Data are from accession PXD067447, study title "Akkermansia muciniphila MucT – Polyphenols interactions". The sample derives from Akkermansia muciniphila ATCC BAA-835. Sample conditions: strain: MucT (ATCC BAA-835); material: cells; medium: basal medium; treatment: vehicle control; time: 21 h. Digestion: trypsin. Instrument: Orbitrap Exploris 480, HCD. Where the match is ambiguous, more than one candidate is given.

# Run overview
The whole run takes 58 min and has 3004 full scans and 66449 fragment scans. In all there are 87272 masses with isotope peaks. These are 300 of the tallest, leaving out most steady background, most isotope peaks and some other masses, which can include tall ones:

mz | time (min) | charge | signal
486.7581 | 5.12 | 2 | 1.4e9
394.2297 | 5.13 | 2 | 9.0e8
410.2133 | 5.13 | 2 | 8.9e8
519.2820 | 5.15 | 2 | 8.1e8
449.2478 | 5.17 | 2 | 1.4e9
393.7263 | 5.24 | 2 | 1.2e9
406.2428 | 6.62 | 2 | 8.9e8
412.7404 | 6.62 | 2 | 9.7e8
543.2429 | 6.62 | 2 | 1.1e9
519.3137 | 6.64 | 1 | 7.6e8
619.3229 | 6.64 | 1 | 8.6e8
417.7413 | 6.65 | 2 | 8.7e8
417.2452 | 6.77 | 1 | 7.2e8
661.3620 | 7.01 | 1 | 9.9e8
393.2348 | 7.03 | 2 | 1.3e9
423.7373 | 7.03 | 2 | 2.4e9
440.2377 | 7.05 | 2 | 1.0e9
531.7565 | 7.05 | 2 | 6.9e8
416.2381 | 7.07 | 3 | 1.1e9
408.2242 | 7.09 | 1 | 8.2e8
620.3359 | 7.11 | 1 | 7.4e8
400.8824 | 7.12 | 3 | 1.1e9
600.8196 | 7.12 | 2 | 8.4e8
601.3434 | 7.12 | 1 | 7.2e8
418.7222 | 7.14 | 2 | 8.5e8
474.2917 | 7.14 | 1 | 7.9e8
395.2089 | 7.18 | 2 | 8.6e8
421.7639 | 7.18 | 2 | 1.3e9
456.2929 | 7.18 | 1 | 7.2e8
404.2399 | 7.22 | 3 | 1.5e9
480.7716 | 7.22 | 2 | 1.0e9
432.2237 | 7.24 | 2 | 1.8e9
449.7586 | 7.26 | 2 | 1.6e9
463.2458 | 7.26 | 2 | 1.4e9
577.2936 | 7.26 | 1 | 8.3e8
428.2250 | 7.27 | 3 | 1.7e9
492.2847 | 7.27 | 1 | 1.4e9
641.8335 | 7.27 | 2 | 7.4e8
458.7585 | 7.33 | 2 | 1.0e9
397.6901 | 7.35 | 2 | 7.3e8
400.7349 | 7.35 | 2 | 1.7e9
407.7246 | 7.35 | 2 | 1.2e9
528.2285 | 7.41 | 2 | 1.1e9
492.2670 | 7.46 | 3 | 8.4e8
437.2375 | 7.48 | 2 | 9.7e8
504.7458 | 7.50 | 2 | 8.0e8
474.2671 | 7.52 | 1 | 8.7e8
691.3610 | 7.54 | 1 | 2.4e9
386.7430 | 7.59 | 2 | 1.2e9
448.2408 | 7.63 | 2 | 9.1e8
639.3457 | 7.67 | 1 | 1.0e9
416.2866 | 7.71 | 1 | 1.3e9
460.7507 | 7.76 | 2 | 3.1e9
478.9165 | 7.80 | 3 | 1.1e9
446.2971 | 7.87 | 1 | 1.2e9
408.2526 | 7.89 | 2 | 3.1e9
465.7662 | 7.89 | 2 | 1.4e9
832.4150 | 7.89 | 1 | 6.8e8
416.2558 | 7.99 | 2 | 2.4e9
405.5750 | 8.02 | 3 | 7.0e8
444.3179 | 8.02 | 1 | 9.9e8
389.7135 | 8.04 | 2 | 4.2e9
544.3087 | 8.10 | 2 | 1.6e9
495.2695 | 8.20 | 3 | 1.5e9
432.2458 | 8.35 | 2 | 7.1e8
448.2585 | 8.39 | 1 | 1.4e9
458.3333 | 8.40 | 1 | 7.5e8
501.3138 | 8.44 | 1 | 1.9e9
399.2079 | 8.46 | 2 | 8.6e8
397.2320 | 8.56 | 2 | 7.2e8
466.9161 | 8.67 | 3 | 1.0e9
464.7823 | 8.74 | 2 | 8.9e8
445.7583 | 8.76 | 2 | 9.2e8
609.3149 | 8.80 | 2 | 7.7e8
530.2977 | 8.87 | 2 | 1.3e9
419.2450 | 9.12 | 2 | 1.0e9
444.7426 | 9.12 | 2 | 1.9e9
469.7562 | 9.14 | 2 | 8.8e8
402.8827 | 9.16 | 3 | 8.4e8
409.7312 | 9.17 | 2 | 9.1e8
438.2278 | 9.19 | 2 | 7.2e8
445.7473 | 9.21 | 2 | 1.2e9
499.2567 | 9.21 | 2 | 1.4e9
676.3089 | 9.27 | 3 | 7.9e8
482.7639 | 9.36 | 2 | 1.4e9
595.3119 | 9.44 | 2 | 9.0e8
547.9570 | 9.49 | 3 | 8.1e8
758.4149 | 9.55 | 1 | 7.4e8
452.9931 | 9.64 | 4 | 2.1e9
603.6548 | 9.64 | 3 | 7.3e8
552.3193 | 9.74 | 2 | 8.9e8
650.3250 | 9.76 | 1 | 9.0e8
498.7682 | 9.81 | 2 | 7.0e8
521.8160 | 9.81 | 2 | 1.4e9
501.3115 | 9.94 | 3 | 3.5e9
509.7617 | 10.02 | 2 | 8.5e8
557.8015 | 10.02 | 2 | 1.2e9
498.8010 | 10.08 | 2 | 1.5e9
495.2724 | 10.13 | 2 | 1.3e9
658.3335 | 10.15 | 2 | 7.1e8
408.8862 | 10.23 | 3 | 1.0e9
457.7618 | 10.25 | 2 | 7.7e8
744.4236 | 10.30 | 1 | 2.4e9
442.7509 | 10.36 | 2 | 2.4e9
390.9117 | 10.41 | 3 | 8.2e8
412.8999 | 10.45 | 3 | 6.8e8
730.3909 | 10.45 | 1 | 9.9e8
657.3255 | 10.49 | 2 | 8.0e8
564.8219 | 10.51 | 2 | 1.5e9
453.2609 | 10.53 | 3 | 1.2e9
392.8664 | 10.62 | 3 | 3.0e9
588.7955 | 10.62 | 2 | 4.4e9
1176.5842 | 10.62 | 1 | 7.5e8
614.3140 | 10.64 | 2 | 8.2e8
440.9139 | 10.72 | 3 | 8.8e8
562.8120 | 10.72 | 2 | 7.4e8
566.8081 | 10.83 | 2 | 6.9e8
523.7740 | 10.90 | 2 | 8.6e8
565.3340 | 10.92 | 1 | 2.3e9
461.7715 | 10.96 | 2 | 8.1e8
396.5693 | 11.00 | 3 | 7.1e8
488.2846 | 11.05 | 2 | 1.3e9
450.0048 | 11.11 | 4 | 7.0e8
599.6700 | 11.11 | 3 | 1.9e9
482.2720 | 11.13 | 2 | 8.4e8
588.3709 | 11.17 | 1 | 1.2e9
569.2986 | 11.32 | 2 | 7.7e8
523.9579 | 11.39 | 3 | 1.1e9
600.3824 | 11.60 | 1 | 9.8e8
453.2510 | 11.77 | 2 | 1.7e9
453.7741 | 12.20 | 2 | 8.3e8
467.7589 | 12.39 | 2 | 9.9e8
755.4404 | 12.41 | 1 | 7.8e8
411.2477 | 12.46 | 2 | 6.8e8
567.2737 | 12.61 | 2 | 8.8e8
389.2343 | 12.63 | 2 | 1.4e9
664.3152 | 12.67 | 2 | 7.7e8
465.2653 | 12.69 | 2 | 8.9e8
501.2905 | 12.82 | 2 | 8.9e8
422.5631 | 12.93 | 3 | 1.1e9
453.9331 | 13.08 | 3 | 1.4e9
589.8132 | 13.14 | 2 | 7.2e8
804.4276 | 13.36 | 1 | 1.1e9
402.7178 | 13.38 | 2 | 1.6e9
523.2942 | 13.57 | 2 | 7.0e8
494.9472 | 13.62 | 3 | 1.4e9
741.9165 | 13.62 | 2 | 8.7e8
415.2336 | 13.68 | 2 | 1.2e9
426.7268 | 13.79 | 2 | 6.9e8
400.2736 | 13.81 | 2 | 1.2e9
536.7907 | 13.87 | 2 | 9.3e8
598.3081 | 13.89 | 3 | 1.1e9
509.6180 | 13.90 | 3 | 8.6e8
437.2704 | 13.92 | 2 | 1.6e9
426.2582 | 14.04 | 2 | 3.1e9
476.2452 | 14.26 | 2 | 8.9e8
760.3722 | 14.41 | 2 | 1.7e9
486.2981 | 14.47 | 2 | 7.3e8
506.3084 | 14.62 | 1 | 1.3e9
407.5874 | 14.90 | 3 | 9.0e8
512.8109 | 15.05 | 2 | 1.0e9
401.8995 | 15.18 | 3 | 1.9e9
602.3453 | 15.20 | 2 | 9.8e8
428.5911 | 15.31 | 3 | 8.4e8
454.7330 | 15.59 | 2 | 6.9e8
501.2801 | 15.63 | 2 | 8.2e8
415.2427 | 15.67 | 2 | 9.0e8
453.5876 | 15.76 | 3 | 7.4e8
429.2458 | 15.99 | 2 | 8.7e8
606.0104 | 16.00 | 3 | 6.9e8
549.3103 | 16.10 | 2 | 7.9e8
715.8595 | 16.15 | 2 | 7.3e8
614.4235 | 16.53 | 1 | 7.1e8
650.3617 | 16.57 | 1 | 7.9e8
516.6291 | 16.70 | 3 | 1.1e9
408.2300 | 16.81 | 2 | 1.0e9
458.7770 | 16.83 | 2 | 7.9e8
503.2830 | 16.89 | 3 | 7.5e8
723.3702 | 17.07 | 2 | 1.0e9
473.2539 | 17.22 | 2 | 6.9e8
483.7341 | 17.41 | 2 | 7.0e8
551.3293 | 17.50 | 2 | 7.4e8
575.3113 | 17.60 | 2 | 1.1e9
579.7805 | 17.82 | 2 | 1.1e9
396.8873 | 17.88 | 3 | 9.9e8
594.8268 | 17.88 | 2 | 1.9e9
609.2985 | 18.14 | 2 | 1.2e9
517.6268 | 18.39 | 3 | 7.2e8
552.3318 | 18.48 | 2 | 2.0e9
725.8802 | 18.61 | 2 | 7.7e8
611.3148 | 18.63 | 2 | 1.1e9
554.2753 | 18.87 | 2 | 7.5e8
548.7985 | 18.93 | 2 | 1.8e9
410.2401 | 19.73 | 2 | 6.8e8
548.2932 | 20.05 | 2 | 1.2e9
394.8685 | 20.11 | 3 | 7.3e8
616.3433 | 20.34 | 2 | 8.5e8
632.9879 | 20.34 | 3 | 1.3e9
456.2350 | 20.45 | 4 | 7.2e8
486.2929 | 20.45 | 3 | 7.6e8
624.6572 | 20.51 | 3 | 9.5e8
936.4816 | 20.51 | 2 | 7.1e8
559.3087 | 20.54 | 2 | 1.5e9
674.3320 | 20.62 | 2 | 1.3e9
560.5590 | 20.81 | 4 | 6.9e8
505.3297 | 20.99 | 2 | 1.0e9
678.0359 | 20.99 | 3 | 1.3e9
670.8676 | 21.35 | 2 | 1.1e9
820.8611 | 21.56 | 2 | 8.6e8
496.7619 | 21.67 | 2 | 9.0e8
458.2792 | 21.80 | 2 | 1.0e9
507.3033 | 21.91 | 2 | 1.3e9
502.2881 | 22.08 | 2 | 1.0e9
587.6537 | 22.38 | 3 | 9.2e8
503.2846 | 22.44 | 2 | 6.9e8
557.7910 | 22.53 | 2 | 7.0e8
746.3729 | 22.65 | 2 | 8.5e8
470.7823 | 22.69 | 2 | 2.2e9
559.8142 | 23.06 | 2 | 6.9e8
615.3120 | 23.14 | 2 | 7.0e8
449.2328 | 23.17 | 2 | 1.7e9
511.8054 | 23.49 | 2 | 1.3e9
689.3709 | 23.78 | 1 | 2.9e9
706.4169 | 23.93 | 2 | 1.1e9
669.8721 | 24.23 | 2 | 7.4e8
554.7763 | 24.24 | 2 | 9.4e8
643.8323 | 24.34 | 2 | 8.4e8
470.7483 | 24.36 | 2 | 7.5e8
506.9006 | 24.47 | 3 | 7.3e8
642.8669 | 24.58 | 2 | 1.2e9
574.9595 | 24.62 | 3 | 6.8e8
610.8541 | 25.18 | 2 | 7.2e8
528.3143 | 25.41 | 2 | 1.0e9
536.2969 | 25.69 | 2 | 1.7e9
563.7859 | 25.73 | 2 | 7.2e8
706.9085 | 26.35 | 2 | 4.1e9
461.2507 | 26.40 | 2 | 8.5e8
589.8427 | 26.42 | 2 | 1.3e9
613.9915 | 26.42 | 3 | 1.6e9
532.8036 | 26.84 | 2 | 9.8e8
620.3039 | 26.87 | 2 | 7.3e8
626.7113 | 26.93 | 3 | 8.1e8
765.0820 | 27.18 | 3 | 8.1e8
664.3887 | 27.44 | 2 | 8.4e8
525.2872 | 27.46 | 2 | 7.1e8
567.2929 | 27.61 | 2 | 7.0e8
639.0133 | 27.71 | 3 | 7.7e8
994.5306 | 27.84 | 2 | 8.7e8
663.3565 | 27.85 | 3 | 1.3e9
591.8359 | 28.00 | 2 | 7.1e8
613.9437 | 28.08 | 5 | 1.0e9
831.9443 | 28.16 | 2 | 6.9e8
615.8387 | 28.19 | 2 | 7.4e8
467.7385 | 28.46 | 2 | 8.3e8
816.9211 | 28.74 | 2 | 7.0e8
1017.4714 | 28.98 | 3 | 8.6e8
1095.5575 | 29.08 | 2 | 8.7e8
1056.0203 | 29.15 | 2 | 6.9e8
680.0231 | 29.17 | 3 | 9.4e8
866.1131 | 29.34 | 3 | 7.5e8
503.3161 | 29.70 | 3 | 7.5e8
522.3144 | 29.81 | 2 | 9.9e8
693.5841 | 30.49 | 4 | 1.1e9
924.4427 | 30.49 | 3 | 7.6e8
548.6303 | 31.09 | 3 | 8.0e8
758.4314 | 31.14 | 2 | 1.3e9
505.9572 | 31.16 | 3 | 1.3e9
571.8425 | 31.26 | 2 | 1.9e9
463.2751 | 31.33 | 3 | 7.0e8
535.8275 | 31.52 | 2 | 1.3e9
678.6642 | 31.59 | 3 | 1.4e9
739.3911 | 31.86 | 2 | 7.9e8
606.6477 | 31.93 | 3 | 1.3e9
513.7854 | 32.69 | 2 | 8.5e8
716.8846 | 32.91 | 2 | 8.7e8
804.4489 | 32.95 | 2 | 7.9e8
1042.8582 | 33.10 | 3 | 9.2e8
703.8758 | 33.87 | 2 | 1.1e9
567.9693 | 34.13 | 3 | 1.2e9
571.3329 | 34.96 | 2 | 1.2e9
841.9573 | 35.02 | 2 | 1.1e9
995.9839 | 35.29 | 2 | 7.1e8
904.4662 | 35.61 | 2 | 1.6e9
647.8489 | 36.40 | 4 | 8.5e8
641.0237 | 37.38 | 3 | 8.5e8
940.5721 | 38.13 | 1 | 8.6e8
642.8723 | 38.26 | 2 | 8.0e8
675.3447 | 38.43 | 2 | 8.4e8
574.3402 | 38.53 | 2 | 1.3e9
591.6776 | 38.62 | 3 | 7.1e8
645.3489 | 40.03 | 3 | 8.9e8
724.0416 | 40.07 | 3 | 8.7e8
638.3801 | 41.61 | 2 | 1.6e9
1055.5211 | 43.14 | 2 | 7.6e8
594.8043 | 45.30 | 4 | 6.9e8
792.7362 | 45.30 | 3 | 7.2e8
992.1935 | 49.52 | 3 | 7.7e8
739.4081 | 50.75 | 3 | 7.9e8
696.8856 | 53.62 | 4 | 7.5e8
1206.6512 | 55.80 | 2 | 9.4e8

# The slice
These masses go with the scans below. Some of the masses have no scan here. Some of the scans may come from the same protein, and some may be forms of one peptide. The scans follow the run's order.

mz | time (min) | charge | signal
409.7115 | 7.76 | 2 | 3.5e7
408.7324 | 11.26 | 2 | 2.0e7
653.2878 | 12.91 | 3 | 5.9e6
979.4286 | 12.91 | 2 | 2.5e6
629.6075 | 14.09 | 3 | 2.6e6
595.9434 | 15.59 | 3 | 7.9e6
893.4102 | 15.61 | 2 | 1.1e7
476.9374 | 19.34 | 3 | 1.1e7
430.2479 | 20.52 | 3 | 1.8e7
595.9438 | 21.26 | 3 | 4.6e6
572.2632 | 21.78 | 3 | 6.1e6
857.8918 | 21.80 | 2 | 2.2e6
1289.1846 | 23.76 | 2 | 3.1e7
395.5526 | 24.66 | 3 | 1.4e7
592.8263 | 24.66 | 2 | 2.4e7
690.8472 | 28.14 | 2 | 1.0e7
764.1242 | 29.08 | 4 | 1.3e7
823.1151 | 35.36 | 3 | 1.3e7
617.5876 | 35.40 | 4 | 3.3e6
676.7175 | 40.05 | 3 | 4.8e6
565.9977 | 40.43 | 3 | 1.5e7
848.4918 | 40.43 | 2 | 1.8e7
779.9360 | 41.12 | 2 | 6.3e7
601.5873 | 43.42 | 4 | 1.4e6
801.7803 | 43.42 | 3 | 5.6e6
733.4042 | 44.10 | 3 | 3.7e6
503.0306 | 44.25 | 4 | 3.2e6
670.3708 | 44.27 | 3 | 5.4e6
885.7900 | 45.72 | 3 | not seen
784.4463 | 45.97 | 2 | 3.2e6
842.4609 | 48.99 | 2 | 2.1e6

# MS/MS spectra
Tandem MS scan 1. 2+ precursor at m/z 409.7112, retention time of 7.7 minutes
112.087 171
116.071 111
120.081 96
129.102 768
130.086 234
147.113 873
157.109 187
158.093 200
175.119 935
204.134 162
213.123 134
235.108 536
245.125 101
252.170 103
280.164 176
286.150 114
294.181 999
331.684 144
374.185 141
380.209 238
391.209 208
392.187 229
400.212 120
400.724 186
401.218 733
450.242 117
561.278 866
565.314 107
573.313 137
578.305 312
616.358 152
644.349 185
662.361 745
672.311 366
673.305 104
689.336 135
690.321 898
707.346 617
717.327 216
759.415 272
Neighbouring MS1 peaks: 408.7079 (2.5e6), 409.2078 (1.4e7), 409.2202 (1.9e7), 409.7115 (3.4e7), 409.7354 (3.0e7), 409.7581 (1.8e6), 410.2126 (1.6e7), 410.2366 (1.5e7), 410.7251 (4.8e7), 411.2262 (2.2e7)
Explained peaks:
147.113 y1
204.134 y2
561.278 y5
690.321 y6
672.311 b6
129.102 y1-H2O
130.086 y1-NH3
Rank 1: KEEMPGK [90%]
Source protein: Sulfatase (CXU22_00970, A0A2N8HH28)

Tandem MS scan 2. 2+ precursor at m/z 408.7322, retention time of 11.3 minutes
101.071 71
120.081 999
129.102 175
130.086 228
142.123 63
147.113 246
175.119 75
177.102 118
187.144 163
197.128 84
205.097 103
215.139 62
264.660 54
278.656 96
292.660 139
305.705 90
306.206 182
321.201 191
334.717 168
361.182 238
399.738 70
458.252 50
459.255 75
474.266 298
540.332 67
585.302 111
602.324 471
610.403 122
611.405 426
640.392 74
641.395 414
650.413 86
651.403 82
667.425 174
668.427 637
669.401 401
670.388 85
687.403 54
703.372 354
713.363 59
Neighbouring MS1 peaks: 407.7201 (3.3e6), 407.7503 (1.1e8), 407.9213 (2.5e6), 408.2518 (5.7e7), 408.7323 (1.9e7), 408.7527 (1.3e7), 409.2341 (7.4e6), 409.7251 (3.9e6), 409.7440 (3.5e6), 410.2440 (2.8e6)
Explained peaks:
175.119 y1
361.182 y3
474.266 y4
602.324 y5
703.372 y6
215.139 b2
585.302 y5-NH3
292.660 y5-H2O 2+
197.128 b2-H2O
187.144 a2
101.071 imm Q
Rank 1: LTQLGER [99%]
Source protein: Haloacid dehalogenase-like hydrolase (Amuc_0680, B2UPY2)

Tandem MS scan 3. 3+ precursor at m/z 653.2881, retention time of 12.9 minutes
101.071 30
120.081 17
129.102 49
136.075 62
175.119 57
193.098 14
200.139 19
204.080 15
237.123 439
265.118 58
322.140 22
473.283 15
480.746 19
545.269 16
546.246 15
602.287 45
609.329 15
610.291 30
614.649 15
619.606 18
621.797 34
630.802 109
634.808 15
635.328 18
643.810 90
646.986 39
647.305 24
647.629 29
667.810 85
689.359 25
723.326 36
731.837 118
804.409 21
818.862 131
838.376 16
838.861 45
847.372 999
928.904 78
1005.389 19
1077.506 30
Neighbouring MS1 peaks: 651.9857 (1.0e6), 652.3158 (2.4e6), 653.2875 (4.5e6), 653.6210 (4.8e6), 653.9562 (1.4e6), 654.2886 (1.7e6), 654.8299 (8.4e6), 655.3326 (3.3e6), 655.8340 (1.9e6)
Explained peaks:
175.119 y1
473.283 y4
689.359 y6
480.746 y8 2+
545.269 y9 2+
602.287 y10 2+
667.810 y11 2+
731.837 y12 2+
818.862 y13 2+
546.246 y13 3+
847.372 y14 2+
928.904 y15 2+
619.606 y15 3+
265.118 b2
322.140 b3
723.326 y12-NH3 2+
838.861 y14-NH3 2+
237.123 a2
101.071 imm Q
136.075 imm Y
Rank 1: TYGC[Propionamide]QMNERDSEQVAR [90%]
Source protein: tRNA-2-methylthio-N(6)-dimethylallyladenosine synthase (miaB, B2UQE7)

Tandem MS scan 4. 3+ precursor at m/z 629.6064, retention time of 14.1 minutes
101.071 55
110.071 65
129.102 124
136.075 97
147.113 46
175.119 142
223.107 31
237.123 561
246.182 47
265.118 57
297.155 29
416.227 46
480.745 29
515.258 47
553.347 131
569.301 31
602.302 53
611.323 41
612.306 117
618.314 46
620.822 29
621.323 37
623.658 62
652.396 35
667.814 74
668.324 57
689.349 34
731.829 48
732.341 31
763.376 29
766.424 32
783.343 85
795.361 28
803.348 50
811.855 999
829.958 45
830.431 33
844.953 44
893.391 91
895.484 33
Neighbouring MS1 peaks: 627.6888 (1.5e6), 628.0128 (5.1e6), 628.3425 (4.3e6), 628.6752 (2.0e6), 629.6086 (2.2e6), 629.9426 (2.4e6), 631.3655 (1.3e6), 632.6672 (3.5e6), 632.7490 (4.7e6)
Compared with scan 3, the neutral mass is about 71.05 Da lighter. The peaks in common include scan 3's b2, y1, y6, y8 2+, y11 2+ and y12 2+. Shifted by that mass, divided by the ion's charge: that scan's y13 2+ to 783.343, y14 2+ to 811.855, y15 2+ to 893.391.
Explained peaks:
175.119 y1
689.349 y6
480.745 y8 2+
667.814 y11 2+
731.829 y12 2+
783.343 y13 2+
811.855 y14 2+
893.391 y15 2+
265.118 b2
803.348 y14-NH3 2+
237.123 a2
101.071 imm Q
136.075 imm Y
Rank 1: TYGCQMNERDSEQVAR [90%]
Source protein: tRNA-2-methylthio-N(6)-dimethylallyladenosine synthase (miaB, B2UQE7)

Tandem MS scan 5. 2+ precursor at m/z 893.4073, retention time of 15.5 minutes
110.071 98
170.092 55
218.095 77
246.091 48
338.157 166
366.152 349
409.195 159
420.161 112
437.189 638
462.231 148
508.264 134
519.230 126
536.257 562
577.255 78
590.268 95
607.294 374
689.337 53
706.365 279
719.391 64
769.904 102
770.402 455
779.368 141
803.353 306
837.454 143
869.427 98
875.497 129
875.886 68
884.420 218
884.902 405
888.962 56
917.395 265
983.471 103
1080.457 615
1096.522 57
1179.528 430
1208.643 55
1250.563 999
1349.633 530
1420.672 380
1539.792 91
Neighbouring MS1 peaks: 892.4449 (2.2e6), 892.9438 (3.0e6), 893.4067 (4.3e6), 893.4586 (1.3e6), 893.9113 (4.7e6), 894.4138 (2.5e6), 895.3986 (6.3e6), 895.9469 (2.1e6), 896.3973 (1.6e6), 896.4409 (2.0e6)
Explained peaks:
462.231 y4
577.255 y5
803.353 y7
917.395 y8
1080.457 y9
1179.528 y10
590.268 y10 2+
1250.563 y11
1349.633 y12
1420.672 y13
779.368 y14 2+
366.152 b4
437.189 b5
536.257 b6
607.294 b7
706.365 b8
869.427 b9
983.471 b10
420.161 b5-NH3
519.230 b6-NH3
689.337 b8-NH3
338.157 a4
409.195 a5
508.264 a6
884.902 precursor-NH3 2+
110.071 imm H
Rank 1: NGGHAVAVYNPEDETGR [90%]
Source protein: Haloacid dehalogenase-like hydrolase (Amuc_0680, B2UPY2)

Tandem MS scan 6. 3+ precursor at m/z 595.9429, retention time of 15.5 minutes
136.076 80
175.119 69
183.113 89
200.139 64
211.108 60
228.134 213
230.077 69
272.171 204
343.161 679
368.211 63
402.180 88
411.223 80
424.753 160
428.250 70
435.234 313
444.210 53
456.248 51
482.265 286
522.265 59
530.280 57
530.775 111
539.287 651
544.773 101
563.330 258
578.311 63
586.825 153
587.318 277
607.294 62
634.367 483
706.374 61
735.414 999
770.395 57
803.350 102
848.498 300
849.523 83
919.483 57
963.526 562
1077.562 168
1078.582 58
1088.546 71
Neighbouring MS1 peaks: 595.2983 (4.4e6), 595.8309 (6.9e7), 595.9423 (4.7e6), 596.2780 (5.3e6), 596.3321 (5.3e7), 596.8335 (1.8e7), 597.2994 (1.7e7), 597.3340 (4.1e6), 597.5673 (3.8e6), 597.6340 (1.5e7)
Explained peaks:
175.119 y1
803.350 y7
402.180 y7 2+
607.294 b7
136.076 imm Y
Rank 1: NGGHAVAVYNPEDETGR [90%]
Source protein: Haloacid dehalogenase-like hydrolase (Amuc_0680, B2UPY2)
Likely also present: LNDLTAKYPR (2+), giving b2 228.134, y2 272.171, b3 343.161, y3 435.234, b4 456.248, y4 563.330, y5 634.367, y6 735.414, y7 848.498, b8 919.483, y8 963.526, y9 1077.562

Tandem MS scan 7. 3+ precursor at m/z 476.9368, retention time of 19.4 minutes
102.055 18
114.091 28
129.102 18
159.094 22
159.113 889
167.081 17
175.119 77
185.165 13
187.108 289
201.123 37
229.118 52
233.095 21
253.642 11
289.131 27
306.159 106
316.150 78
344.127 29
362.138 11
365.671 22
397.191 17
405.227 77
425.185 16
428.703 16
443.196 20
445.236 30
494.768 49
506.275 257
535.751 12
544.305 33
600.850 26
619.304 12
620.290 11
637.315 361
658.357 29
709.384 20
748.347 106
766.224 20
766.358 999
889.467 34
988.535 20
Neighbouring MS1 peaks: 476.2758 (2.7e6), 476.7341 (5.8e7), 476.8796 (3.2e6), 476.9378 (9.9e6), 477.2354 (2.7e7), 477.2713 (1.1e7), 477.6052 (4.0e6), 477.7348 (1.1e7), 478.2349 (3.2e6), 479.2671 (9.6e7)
Explained peaks:
175.119 y1
889.467 y7
445.236 y7 2+
988.535 y8
494.768 y8 2+
544.305 y9 2+
600.850 y10 2+
658.357 y11 2+
229.118 b2
201.123 a2
Rank 1: LDLVVGTQKYHR [90%]
Source protein: tRNA-2-methylthio-N(6)-dimethylallyladenosine synthase (miaB, B2UQE7)
Likely also present: SVEMTVMR (2+), giving b2 187.108, y2 306.159, b3 316.150, y3 405.227, y4 506.275, y5 637.315, y6 766.358

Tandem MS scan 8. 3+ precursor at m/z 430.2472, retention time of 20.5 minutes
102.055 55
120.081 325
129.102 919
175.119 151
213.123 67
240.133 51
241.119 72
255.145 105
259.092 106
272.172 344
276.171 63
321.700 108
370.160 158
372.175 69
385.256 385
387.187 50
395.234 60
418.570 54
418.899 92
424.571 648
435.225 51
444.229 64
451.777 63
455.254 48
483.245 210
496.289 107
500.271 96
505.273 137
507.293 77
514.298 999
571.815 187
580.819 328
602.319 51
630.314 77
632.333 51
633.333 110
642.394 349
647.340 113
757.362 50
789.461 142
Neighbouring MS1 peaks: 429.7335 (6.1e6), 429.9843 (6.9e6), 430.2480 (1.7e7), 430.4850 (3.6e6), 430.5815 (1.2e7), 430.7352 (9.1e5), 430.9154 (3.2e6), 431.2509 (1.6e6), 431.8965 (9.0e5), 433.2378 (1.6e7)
Explained peaks:
175.119 y1
272.172 y2
385.256 y3
514.298 y4
642.394 y5
321.700 y5 2+
789.461 y6
395.234 y6 2+
451.777 y7 2+
580.819 y9 2+
387.187 b3
500.271 b4
647.340 b5
255.145 y2-NH3
496.289 y4-H2O
507.293 y8-H2O 2+
571.815 y9-H2O 2+
240.133 b2-H2O
241.119 b2-NH3
370.160 b3-NH3
483.245 b4-NH3
630.314 b5-NH3
444.229 b7-NH3 2+
424.571 precursor-NH3 3+
259.092 internal EE
276.171 internal FK
372.175 internal EEL
102.055 imm E
120.081 imm F
Rank 1: KEELFKELPR [99%]
Source protein: tRNA-2-methylthio-N(6)-dimethylallyladenosine synthase (miaB, B2UQE7)

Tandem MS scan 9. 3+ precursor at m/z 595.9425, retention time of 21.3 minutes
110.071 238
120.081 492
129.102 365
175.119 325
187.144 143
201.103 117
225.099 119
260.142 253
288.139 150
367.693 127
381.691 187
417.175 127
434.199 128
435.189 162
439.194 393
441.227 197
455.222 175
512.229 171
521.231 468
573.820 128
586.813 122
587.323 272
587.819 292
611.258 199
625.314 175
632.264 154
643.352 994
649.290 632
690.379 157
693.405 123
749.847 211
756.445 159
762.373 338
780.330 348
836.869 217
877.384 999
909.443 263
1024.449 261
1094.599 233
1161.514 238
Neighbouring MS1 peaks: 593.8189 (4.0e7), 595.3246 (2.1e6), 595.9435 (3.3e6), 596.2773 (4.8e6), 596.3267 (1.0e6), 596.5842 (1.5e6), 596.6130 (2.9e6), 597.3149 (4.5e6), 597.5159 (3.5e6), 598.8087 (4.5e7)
Explained peaks:
175.119 y1
434.199 y4
521.231 y5
649.290 y6
780.330 y7
877.384 y8
439.194 y8 2+
1024.449 y9
1161.514 y10
749.847 y13 2+
836.869 y14 2+
288.139 b2
512.229 b4
625.314 b5
762.373 b6
381.691 b6 2+
909.443 b7
455.222 b7 2+
417.175 y4-NH3
632.264 y6-NH3
260.142 a2
225.099 internal SH
110.071 imm H
120.081 imm F
Rank 1: LC[Propionamide]SHIHFPMQSGSDR [90%]
Source protein: tRNA-2-methylthio-N(6)-dimethylallyladenosine synthase (miaB, B2UQE7)

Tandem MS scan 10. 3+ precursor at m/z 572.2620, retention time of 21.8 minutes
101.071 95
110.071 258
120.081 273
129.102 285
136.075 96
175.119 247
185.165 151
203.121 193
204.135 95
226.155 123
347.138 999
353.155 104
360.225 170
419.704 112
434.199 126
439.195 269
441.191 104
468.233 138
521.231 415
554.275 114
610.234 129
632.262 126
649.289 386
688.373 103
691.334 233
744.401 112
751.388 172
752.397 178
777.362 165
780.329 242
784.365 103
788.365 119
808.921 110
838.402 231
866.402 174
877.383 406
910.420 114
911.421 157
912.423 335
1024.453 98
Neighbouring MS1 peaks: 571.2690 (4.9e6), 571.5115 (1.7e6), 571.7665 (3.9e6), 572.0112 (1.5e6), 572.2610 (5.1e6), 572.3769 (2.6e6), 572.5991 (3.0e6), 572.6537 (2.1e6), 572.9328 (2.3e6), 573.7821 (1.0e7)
Relative to scan 9, this peptide measures about 71.04 Da lighter. Recurring here: that scan's y1, y4, y5, y6, y7, y8, y8 2+ and y9. Shifted by that mass, divided by the ion's charge: scan 9's b4 to 441.191, b5 to 554.275, b6 to 691.334, b7 to 838.402, b7 2+ to 419.704.
Explained peaks:
175.119 y1
434.199 y4
521.231 y5
649.289 y6
780.329 y7
877.383 y8
439.195 y8 2+
1024.453 y9
441.191 b4
554.275 b5
691.334 b6
838.402 b7
419.704 b7 2+
468.233 b8 2+
632.262 y6-NH3
347.138 internal MQS
101.071 imm Q
110.071 imm H
120.081 imm F
Rank 1: LCSHIHFPMQSGSDR [90%]
Source protein: tRNA-2-methylthio-N(6)-dimethylallyladenosine synthase (miaB, B2UQE7)

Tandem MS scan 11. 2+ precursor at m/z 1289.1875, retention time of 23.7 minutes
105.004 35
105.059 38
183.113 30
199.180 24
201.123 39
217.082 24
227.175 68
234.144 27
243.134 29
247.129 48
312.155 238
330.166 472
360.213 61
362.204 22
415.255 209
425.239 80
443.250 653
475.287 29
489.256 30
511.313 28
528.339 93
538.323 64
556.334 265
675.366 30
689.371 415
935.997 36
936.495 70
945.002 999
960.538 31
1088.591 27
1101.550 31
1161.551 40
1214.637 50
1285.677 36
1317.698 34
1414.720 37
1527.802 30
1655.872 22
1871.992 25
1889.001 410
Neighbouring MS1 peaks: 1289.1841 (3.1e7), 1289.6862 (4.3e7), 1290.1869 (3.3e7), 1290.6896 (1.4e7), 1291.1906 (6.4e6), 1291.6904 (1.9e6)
Explained peaks: -
Rank 1: none found

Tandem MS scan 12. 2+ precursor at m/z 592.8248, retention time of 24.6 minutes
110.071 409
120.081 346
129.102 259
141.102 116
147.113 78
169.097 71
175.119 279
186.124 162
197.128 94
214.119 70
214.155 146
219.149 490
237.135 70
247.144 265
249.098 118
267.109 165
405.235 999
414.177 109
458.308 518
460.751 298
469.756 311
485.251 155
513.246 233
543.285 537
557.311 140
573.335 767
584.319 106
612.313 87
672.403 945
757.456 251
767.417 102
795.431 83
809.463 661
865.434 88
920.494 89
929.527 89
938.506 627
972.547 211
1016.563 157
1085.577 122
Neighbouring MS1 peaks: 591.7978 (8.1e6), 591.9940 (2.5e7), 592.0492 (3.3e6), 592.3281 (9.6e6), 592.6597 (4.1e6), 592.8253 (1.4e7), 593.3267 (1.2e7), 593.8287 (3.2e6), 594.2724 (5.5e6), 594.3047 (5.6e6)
Explained peaks:
175.119 y1
458.308 y4
573.335 y5
672.403 y6
809.463 y7
405.235 y7 2+
938.506 y8
469.756 y8 2+
1085.577 y9
543.285 y9 2+
247.144 b2
513.246 b4
612.313 b5
920.494 y8-H2O
460.751 y8-H2O 2+
219.149 a2
485.251 a4
584.319 a5
237.135 internal HV
249.098 internal EH-H2O
267.109 internal EH
414.177 internal FEH
110.071 imm H
120.081 imm F
Rank 1: VFEHVDGILR [99%]
Source protein: tRNA-2-methylthio-N(6)-dimethylallyladenosine synthase (miaB, B2UQE7)

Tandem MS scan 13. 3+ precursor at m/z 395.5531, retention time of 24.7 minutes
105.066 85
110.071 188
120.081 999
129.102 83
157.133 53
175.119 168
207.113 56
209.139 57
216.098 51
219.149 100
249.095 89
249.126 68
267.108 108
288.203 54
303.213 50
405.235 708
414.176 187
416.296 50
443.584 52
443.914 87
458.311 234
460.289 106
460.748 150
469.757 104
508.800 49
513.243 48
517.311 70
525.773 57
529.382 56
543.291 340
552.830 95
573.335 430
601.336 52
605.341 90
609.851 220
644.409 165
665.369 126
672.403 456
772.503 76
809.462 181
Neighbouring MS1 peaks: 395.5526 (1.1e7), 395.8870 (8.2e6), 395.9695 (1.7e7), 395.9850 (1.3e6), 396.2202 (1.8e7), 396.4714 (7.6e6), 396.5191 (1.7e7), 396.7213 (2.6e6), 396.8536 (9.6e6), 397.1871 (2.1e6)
The same neutral mass as scan 12, at another charge and at about the same time. The peaks in common include scan 12's y1, y4, y5, y6, y7, y7 2+, y8 2+ and y9 2+.
Explained peaks:
175.119 y1
288.203 y2
458.311 y4
573.335 y5
672.403 y6
809.462 y7
405.235 y7 2+
469.757 y8 2+
543.291 y9 2+
513.243 b4
460.748 y8-H2O 2+
219.149 a2
267.108 internal EH
414.176 internal FEH
110.071 imm H
120.081 imm F
Rank 1: VFEHVDGILR [99%]
Source protein: tRNA-2-methylthio-N(6)-dimethylallyladenosine synthase (miaB, B2UQE7)
Likely also present: FSQNANFKDLLKR (4+), giving y2 303.213, y3 416.296, y4 529.382, y5 644.409, y6 772.503

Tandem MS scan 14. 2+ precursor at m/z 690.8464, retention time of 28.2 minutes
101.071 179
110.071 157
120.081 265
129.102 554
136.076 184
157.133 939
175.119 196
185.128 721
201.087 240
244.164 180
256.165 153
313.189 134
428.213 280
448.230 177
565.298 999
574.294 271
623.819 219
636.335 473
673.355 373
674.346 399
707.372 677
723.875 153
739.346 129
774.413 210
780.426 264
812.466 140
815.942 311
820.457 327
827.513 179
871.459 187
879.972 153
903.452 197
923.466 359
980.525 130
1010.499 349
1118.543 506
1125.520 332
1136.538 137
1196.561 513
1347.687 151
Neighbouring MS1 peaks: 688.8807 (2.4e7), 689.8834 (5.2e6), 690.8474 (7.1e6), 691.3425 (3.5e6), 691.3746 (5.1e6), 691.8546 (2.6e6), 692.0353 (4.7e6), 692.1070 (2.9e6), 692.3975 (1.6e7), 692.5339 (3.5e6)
Explained peaks:
565.298 y5
636.335 y6
707.372 y7
820.457 y8
923.466 y9
1010.499 y10
1125.520 y11
1196.561 y12
185.128 b2
256.165 b3
129.102 y1-H2O
157.133 a2
120.081 imm F
Rank 1: ALADSCIAAPSFSK [99%]
Source protein: Haloacid dehalogenase-like hydrolase (Amuc_0680, B2UPY2)
Likely also present: EAIQALVTKSQETVNGEVR (3+), giving y1 175.119, b2 201.087, y5 574.294, y7 774.413, y8 903.452, y10 1118.543, y12 1347.687

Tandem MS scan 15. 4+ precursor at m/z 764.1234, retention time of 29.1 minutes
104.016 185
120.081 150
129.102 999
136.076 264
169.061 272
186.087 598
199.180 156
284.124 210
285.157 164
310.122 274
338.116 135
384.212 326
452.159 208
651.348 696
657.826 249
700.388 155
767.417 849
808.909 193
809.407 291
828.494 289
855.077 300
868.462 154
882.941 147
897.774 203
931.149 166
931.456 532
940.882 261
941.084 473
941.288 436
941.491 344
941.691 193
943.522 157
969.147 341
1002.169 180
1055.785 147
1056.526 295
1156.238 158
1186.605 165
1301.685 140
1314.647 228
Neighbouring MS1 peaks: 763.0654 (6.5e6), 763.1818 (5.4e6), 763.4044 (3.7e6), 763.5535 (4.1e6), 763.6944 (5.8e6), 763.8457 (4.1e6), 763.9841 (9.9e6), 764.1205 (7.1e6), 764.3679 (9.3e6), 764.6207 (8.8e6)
Explained peaks:
767.417 y7
384.212 y7 2+
868.462 y8
1314.647 y12
657.826 y12 2+
338.116 b2
452.159 b3
1056.526 y19-H2O 2+
310.122 a2
284.124 internal PAD
120.081 imm F
136.076 imm Y
Rank 1: C[Propionamide]YNLASNSDRVNFIAPADYTPGSHLTR [40%]
Source protein: Haloacid dehalogenase-like hydrolase (Amuc_0680, B2UPY2), if the peptide is right

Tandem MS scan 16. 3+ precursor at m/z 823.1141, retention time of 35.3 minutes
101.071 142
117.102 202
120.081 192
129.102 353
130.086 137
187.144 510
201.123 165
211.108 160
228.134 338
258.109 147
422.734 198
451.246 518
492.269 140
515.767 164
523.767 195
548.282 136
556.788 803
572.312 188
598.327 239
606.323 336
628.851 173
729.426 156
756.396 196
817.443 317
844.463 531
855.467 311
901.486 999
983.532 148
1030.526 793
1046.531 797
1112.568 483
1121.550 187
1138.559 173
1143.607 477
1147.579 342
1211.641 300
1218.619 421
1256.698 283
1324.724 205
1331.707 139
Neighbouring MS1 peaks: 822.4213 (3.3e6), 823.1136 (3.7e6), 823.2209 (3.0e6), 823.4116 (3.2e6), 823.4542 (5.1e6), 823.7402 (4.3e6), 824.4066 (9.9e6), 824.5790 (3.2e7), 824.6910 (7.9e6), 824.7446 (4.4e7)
Explained peaks:
844.463 y8
422.734 y8 2+
901.486 y9
451.246 y9 2+
1030.526 y10
515.767 y10 2+
1143.607 y11
572.312 y11 2+
1256.698 y12
628.851 y12 2+
598.327 b5
756.396 b7
855.467 b8
983.532 b9
492.269 b9 2+
1112.568 b10
556.788 b10 2+
1211.641 b11
606.323 b11 2+
1324.724 b12
817.443 precursor-NH3 3+
201.123 internal TV
228.134 internal VQ
258.109 internal QE
101.071 imm Q
Rank 1: NRDLVGTVQEVLLEGPSKTNAAR [90%]
Source protein: tRNA-2-methylthio-N(6)-dimethylallyladenosine synthase (miaB, B2UQE7)

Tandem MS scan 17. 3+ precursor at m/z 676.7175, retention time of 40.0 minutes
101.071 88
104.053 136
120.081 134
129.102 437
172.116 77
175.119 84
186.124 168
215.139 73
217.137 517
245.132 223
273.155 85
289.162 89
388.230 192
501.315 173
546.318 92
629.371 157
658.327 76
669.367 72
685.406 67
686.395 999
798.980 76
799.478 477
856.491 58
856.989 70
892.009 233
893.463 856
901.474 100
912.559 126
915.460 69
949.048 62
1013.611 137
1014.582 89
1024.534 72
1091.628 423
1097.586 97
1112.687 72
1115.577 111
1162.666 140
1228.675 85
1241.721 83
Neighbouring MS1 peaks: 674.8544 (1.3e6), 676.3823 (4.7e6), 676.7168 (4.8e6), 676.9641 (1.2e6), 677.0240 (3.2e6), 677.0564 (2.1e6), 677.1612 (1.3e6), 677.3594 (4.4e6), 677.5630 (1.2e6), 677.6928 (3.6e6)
Explained peaks:
175.119 y1
289.162 y2
388.230 y3
501.315 y4
629.371 y5
686.395 y6
799.478 y7
912.559 y8
1013.611 y9
1112.687 y10
1241.721 y11
685.406 y12 2+
798.980 y15 2+
856.491 y16 2+
892.009 y17 2+
245.132 b2
658.327 b7
915.460 b9
1115.577 b11
1228.675 b12
669.367 y6-NH3
217.137 a2
215.139 internal TL
101.071 imm Q
104.053 imm M
856.989 y16 2+ 13C
Rank 1: MLADAGVKEVTLLGQIVNR with an M+1 precursor [99%]
Source protein: tRNA-2-methylthio-N(6)-dimethylallyladenosine synthase (miaB, B2UQE7)

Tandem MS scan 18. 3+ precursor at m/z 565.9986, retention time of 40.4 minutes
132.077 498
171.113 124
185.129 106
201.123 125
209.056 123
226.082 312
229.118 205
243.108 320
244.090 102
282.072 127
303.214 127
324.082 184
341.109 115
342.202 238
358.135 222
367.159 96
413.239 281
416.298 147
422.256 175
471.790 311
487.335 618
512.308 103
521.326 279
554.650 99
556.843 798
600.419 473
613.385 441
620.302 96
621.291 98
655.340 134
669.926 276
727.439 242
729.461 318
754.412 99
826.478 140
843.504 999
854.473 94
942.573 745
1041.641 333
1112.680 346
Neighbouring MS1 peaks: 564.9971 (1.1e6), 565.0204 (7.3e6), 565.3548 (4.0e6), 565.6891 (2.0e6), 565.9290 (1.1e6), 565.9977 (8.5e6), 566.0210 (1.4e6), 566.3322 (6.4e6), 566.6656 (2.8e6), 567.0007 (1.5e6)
Explained peaks:
303.214 y2
416.298 y3
487.335 y4
600.419 y5
729.461 y6
843.504 y7
422.256 y7 2+
942.573 y8
471.790 y8 2+
1041.641 y9
521.326 y9 2+
1112.680 y10
556.843 y10 2+
613.385 y11 2+
669.926 y12 2+
727.439 y13 2+
243.108 b2
358.135 b3
655.340 b6
754.412 b7
826.478 y7-NH3
226.082 b2-NH3
341.109 b3-NH3
171.113 internal AV
185.129 internal LA
201.123 internal DL-CO
229.118 internal DL
342.202 internal DLL
413.239 internal DLLA
Rank 1: NQDLLAVVNEIAIRK [99%]
Source protein: tRNA-2-methylthio-N(6)-dimethylallyladenosine synthase (miaB, B2UQE7)

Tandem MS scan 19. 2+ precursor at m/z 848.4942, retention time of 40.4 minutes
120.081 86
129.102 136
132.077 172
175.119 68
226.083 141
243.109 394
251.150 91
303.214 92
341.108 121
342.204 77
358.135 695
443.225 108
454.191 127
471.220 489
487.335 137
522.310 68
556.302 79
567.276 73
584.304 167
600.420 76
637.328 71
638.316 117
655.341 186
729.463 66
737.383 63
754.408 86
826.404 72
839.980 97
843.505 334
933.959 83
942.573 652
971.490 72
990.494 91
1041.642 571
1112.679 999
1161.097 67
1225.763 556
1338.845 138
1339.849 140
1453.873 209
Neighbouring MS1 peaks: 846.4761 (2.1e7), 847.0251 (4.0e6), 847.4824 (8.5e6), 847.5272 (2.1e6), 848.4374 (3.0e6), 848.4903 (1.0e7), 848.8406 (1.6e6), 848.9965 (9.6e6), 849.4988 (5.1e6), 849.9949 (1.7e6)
The same neutral mass as scan 18, in a different charge state and at about the same time. Recurring here: scan 18's y2, y4, y5, y6, y7, y8, y9 and y10.
Explained peaks:
303.214 y2
487.335 y4
600.420 y5
729.463 y6
843.505 y7
942.573 y8
1041.642 y9
1112.679 y10
1225.763 y11
1338.845 y12
1453.873 y13
243.109 b2
358.135 b3
471.220 b4
584.304 b5
655.341 b6
754.408 b7
129.102 y1-H2O
226.083 b2-NH3
341.108 b3-NH3
454.191 b4-NH3
567.276 b5-NH3
637.328 b6-H2O
638.316 b6-NH3
737.383 b7-NH3
443.225 a4
839.980 precursor-NH3 2+
342.204 internal DLL
1339.849 y12 13C
Rank 1: NQDLLAVVNEIAIRK [99%]
Source protein: tRNA-2-methylthio-N(6)-dimethylallyladenosine synthase (miaB, B2UQE7)

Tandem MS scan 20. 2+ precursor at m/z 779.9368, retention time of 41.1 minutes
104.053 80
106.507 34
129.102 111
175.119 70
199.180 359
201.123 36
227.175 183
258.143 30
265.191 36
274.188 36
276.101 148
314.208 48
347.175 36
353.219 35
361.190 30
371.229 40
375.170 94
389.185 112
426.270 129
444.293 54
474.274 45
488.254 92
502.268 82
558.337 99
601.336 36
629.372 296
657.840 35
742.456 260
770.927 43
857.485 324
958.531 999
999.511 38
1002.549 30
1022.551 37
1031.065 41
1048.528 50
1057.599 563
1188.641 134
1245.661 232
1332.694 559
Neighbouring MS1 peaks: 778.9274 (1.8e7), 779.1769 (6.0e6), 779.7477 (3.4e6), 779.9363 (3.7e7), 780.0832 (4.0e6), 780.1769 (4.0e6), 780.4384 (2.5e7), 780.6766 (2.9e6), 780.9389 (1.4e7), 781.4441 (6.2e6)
Explained peaks:
175.119 y1
274.188 y2
444.293 y4
558.337 y5
629.372 y6
742.456 y7
857.485 y8
958.531 y9
1057.599 y10
1188.641 y11
1245.661 y12
1332.694 y13
227.175 b2
314.208 b3
371.229 b4
502.268 b5
601.336 b6
657.840 y13-H2O 2+
353.219 b4-H2O
199.180 a2
474.274 a5
770.927 precursor-H2O 2+
201.123 internal LS
258.143 internal LSG
276.101 internal SGM
375.170 internal SGMV
389.185 internal LSGM
104.053 imm M
Rank 1: LLSGMVTDIANGIVR [99%]
Source protein: Haloacid dehalogenase-like hydrolase (Amuc_0680, B2UPY2)

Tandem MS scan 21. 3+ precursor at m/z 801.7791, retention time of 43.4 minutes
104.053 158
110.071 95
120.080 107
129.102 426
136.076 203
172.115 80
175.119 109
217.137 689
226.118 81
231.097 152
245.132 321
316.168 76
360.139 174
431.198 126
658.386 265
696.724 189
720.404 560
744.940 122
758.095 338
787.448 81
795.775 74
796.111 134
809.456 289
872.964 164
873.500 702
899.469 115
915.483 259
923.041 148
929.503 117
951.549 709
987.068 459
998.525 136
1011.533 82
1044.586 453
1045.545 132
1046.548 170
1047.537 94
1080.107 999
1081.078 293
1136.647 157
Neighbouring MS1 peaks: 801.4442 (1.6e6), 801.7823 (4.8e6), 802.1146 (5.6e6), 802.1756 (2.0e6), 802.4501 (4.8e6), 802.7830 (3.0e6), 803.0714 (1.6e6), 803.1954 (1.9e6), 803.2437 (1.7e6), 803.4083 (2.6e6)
Explained peaks:
175.119 y1
744.940 y13 2+
809.456 y14 2+
873.500 y15 2+
923.041 y16 2+
951.549 y17 2+
987.068 y18 2+
1044.586 y19 2+
696.724 y19 3+
1080.107 y20 2+
720.404 y20 3+
1136.647 y21 2+
758.095 y21 3+
245.132 b2
316.168 b3
431.198 b4
1045.545 y9-NH3
217.137 a2
795.775 precursor-H2O 3+
796.111 precursor-NH3 3+
104.053 imm M
136.076 imm Y
1046.548 y9-NH3 13C
Rank 1: MLADAGVKEVTLLGQIVNRYGR [90%]
Source protein: tRNA-2-methylthio-N(6)-dimethylallyladenosine synthase (miaB, B2UQE7)

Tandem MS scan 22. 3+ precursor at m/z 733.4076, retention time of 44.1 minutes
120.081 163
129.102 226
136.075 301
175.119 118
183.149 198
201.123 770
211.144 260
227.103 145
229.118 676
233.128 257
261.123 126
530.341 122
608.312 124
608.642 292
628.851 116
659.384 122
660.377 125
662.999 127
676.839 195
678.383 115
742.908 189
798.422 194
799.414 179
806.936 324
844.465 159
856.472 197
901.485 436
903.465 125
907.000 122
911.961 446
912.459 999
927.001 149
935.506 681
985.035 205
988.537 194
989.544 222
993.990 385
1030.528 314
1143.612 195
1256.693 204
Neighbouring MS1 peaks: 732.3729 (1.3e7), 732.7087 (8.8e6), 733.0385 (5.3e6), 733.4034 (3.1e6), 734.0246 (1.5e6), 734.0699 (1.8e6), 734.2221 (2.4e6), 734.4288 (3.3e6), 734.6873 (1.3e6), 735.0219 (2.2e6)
Explained peaks:
175.119 y1
660.377 y6
844.465 y8
901.485 y9
1030.528 y10
1143.612 y11
1256.693 y12
628.851 y12 2+
678.383 y13 2+
742.908 y14 2+
806.936 y15 2+
856.472 y16 2+
907.000 y17 2+
935.506 y18 2+
985.035 y19 2+
229.118 b2
798.422 y15-NH3 2+
927.001 y18-NH3 2+
201.123 a2
Rank 1: DLVGTVQEVLLEGPSKTNAAR with an M+1 precursor [90%]
Source protein: tRNA-2-methylthio-N(6)-dimethylallyladenosine synthase (miaB, B2UQE7)

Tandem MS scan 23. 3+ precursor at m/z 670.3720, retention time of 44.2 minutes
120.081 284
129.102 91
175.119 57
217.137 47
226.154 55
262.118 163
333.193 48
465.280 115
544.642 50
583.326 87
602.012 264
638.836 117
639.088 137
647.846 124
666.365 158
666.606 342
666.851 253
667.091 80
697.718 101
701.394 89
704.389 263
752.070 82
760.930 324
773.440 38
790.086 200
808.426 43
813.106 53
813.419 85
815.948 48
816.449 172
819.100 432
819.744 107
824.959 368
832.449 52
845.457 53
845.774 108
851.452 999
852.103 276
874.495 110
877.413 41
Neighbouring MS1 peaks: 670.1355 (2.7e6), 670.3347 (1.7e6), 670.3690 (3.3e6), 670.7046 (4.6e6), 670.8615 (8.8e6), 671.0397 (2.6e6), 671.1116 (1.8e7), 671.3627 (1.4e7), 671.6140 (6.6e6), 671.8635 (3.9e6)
Explained peaks:
175.119 y1
583.326 y10 2+
647.846 y11 2+
704.389 y12 2+
760.930 y13 2+
824.959 y14 2+
874.495 y15 2+
262.118 b3
638.836 y11-H2O 2+
815.948 y14-H2O 2+
816.449 y14-NH3 2+
120.081 imm F
Rank 1: GGFVQLLEAVHEVEGIRR [70%]; else GGFVQLLEAVHEVEGLRR [20%]
Leucine and isoleucine cannot be told apart here.
Source protein: tRNA-2-methylthio-N(6)-dimethylallyladenosine synthase (miaB, B2UQE7)

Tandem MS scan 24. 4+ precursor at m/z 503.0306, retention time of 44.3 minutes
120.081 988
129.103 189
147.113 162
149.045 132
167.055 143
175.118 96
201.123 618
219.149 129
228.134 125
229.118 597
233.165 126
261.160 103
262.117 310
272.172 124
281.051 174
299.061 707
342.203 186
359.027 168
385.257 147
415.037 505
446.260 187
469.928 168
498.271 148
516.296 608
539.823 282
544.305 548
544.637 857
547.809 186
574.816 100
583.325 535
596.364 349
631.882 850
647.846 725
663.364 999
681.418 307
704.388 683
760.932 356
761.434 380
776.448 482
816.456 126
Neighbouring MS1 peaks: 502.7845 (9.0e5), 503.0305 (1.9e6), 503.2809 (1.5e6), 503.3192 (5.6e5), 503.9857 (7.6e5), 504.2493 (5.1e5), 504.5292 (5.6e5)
Explained peaks:
175.118 y1
498.271 y8 2+
547.809 y9 2+
583.325 y10 2+
647.846 y11 2+
704.388 y12 2+
469.928 y12 3+
760.932 y13 2+
262.117 b3
574.816 y10-NH3 2+
816.456 y14-NH3 2+
120.081 imm F
761.434 y13 2+ 13C
Rank 1: GGFVQLLEAVHEVEGIRR [70%]; else GGFVQLLEAVHEVEGLRR [20%]
Leucine and isoleucine cannot be told apart here.
Source protein: tRNA-2-methylthio-N(6)-dimethylallyladenosine synthase (miaB, B2UQE7)

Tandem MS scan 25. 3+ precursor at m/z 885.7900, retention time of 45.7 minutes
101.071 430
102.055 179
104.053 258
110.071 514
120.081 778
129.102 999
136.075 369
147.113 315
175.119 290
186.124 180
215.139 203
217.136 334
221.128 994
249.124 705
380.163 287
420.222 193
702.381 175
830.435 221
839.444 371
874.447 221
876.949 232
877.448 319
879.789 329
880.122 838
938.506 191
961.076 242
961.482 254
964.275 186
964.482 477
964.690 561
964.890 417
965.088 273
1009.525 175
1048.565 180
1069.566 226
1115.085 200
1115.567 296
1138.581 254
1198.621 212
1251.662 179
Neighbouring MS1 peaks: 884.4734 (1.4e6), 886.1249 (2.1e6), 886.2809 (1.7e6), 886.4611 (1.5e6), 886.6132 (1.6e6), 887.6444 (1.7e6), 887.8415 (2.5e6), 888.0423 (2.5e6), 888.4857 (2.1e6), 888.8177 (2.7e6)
Explained peaks:
175.119 y1
702.381 y6
839.444 y7
420.222 y7 2+
938.506 y8
1009.525 y9
1138.581 y10
1251.662 y11
1198.621 y23 2+
101.071 a1
879.789 precursor-H2O 3+
880.122 precursor-NH3 3+
102.055 imm E
104.053 imm M
110.071 imm H
120.081 imm F
Rank 1: QMETAGGKGGFVQLLEAVHEVEGIR [90%]
Source protein: tRNA-2-methylthio-N(6)-dimethylallyladenosine synthase (miaB, B2UQE7)

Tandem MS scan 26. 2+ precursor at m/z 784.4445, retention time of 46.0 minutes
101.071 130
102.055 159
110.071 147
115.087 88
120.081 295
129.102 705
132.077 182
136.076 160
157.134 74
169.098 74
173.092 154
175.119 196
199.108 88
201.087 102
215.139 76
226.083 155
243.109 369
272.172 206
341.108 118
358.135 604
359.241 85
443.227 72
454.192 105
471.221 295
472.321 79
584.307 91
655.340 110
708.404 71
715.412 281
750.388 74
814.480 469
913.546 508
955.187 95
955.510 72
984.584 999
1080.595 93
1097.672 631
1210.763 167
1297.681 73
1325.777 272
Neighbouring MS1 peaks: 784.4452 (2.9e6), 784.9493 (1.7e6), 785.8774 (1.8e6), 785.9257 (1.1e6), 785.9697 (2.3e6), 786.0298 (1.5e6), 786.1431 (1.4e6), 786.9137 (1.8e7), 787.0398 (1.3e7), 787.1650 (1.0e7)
Compared with scan 19, this peptide measures about 128.10 Da lighter. Recurring here: scan 19's b2, b3, b4, b5 and b6. Shifted by that mass: that scan's y2 to 175.119 (y1 here), y4 to 359.241 (y3 here), y5 to 472.321 (y4 here), y7 to 715.412 (y6 here), y8 to 814.480 (y7 here).
Explained peaks:
175.119 y1
359.241 y3
472.321 y4
715.412 y6
814.480 y7
913.546 y8
984.584 y9
1097.672 y10
1210.763 y11
1325.777 y12
243.109 b2
358.135 b3
471.221 b4
584.307 b5
655.340 b6
226.083 b2-NH3
341.108 b3-NH3
454.192 b4-NH3
443.227 a4
101.071 imm Q
102.055 imm E
Rank 1: NQDLLAVVNEIAIR [99%]
Source protein: tRNA-2-methylthio-N(6)-dimethylallyladenosine synthase (miaB, B2UQE7)

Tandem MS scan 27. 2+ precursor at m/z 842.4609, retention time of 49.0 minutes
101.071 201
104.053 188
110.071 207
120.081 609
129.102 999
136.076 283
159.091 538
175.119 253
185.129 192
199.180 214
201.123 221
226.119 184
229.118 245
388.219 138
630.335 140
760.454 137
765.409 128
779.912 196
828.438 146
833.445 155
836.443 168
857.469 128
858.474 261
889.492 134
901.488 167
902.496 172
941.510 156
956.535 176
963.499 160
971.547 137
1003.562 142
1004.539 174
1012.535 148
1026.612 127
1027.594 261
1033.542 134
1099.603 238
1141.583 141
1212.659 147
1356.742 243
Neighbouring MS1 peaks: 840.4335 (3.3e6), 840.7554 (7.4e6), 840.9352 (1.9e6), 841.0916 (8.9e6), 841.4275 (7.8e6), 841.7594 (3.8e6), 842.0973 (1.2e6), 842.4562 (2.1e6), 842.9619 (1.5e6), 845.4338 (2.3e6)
Explained peaks:
388.219 y4
630.335 y6
971.547 y9
1099.603 y10
1356.742 y13
229.118 b2
941.510 b9
129.102 y1-H2O
201.123 a2
833.445 precursor-H2O 2+
101.071 imm Q
Rank 1: DLVGTVQEVLLEGPSK [90%]
Source protein: tRNA-2-methylthio-N(6)-dimethylallyladenosine synthase (miaB, B2UQE7)

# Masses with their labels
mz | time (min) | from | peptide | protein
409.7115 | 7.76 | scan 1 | KEEMPGK | Sulfatase (A0A2N8HH28)
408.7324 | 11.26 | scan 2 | LTQLGER | Haloacid dehalogenase-like hydrolase (B2UPY2)
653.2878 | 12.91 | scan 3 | TYGC[Propionamide]QMNERDSEQVAR | miaB
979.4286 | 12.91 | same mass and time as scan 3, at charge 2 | TYGC[Propionamide]QMNERDSEQVAR | miaB
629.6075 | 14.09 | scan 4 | TYGCQMNERDSEQVAR | miaB
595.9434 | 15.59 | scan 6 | NGGHAVAVYNPEDETGR | Haloacid dehalogenase-like hydrolase (B2UPY2)
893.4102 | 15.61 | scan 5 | NGGHAVAVYNPEDETGR | Haloacid dehalogenase-like hydrolase (B2UPY2)
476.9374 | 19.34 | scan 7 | LDLVVGTQKYHR | miaB
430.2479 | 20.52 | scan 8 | KEELFKELPR | miaB
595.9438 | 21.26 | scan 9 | LC[Propionamide]SHIHFPMQSGSDR | miaB
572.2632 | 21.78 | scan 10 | LCSHIHFPMQSGSDR | miaB
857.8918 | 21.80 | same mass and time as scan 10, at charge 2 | LCSHIHFPMQSGSDR | miaB
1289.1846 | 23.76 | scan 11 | unknown | -
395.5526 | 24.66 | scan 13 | VFEHVDGILR | miaB
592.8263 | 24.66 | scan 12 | VFEHVDGILR | miaB
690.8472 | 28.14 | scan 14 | ALADSCIAAPSFSK | Haloacid dehalogenase-like hydrolase (B2UPY2)
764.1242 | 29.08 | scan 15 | C[Propionamide]YNLASNSDRVNFIAPADYTPGSHLTR (only a guess) | Haloacid dehalogenase-like hydrolase (B2UPY2), if the peptide is right
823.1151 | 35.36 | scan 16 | NRDLVGTVQEVLLEGPSKTNAAR | miaB
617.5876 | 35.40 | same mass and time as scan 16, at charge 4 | NRDLVGTVQEVLLEGPSKTNAAR | miaB
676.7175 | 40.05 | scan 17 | MLADAGVKEVTLLGQIVNR with an M+1 precursor | miaB
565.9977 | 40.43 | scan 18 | NQDLLAVVNEIAIRK | miaB
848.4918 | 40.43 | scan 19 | NQDLLAVVNEIAIRK | miaB
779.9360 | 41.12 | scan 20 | LLSGMVTDIANGIVR | Haloacid dehalogenase-like hydrolase (B2UPY2)
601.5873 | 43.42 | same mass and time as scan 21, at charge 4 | MLADAGVKEVTLLGQIVNRYGR | miaB
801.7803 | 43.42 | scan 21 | MLADAGVKEVTLLGQIVNRYGR | miaB
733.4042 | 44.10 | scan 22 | DLVGTVQEVLLEGPSKTNAAR with an M+1 precursor | miaB
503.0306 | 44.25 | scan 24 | GGFVQLLEAVHEVEGIRR (I or L uncertain) | miaB
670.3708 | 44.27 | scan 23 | GGFVQLLEAVHEVEGIRR (I or L uncertain) | miaB
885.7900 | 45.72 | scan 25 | QMETAGGKGGFVQLLEAVHEVEGIR | miaB
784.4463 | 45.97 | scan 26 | NQDLLAVVNEIAIR | miaB
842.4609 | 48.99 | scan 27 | DLVGTVQEVLLEGPSK | miaB

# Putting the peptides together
- Scans 2, 5, 6, 14 and 20: 4 peptides of Haloacid dehalogenase-like hydrolase (Amuc_0680, B2UPY2). These scans cover residues 76-82, 214-230, 262-276 and 281-294 of its 294 residues. Scan 15 may belong here too.
- Scans 3, 4, 7, 8, 9, 10, 12, 13, 16, 17, 18, 19, 21, 22, 23, 24, 25, 26 and 27: 14 peptides of tRNA-2-methylthio-N(6)-dimethylallyladenosine synthase (miaB, B2UQE7). These scans cover residues 8-23, 87-118, 200-247, 272-286 and 376-413 of its 458 residues.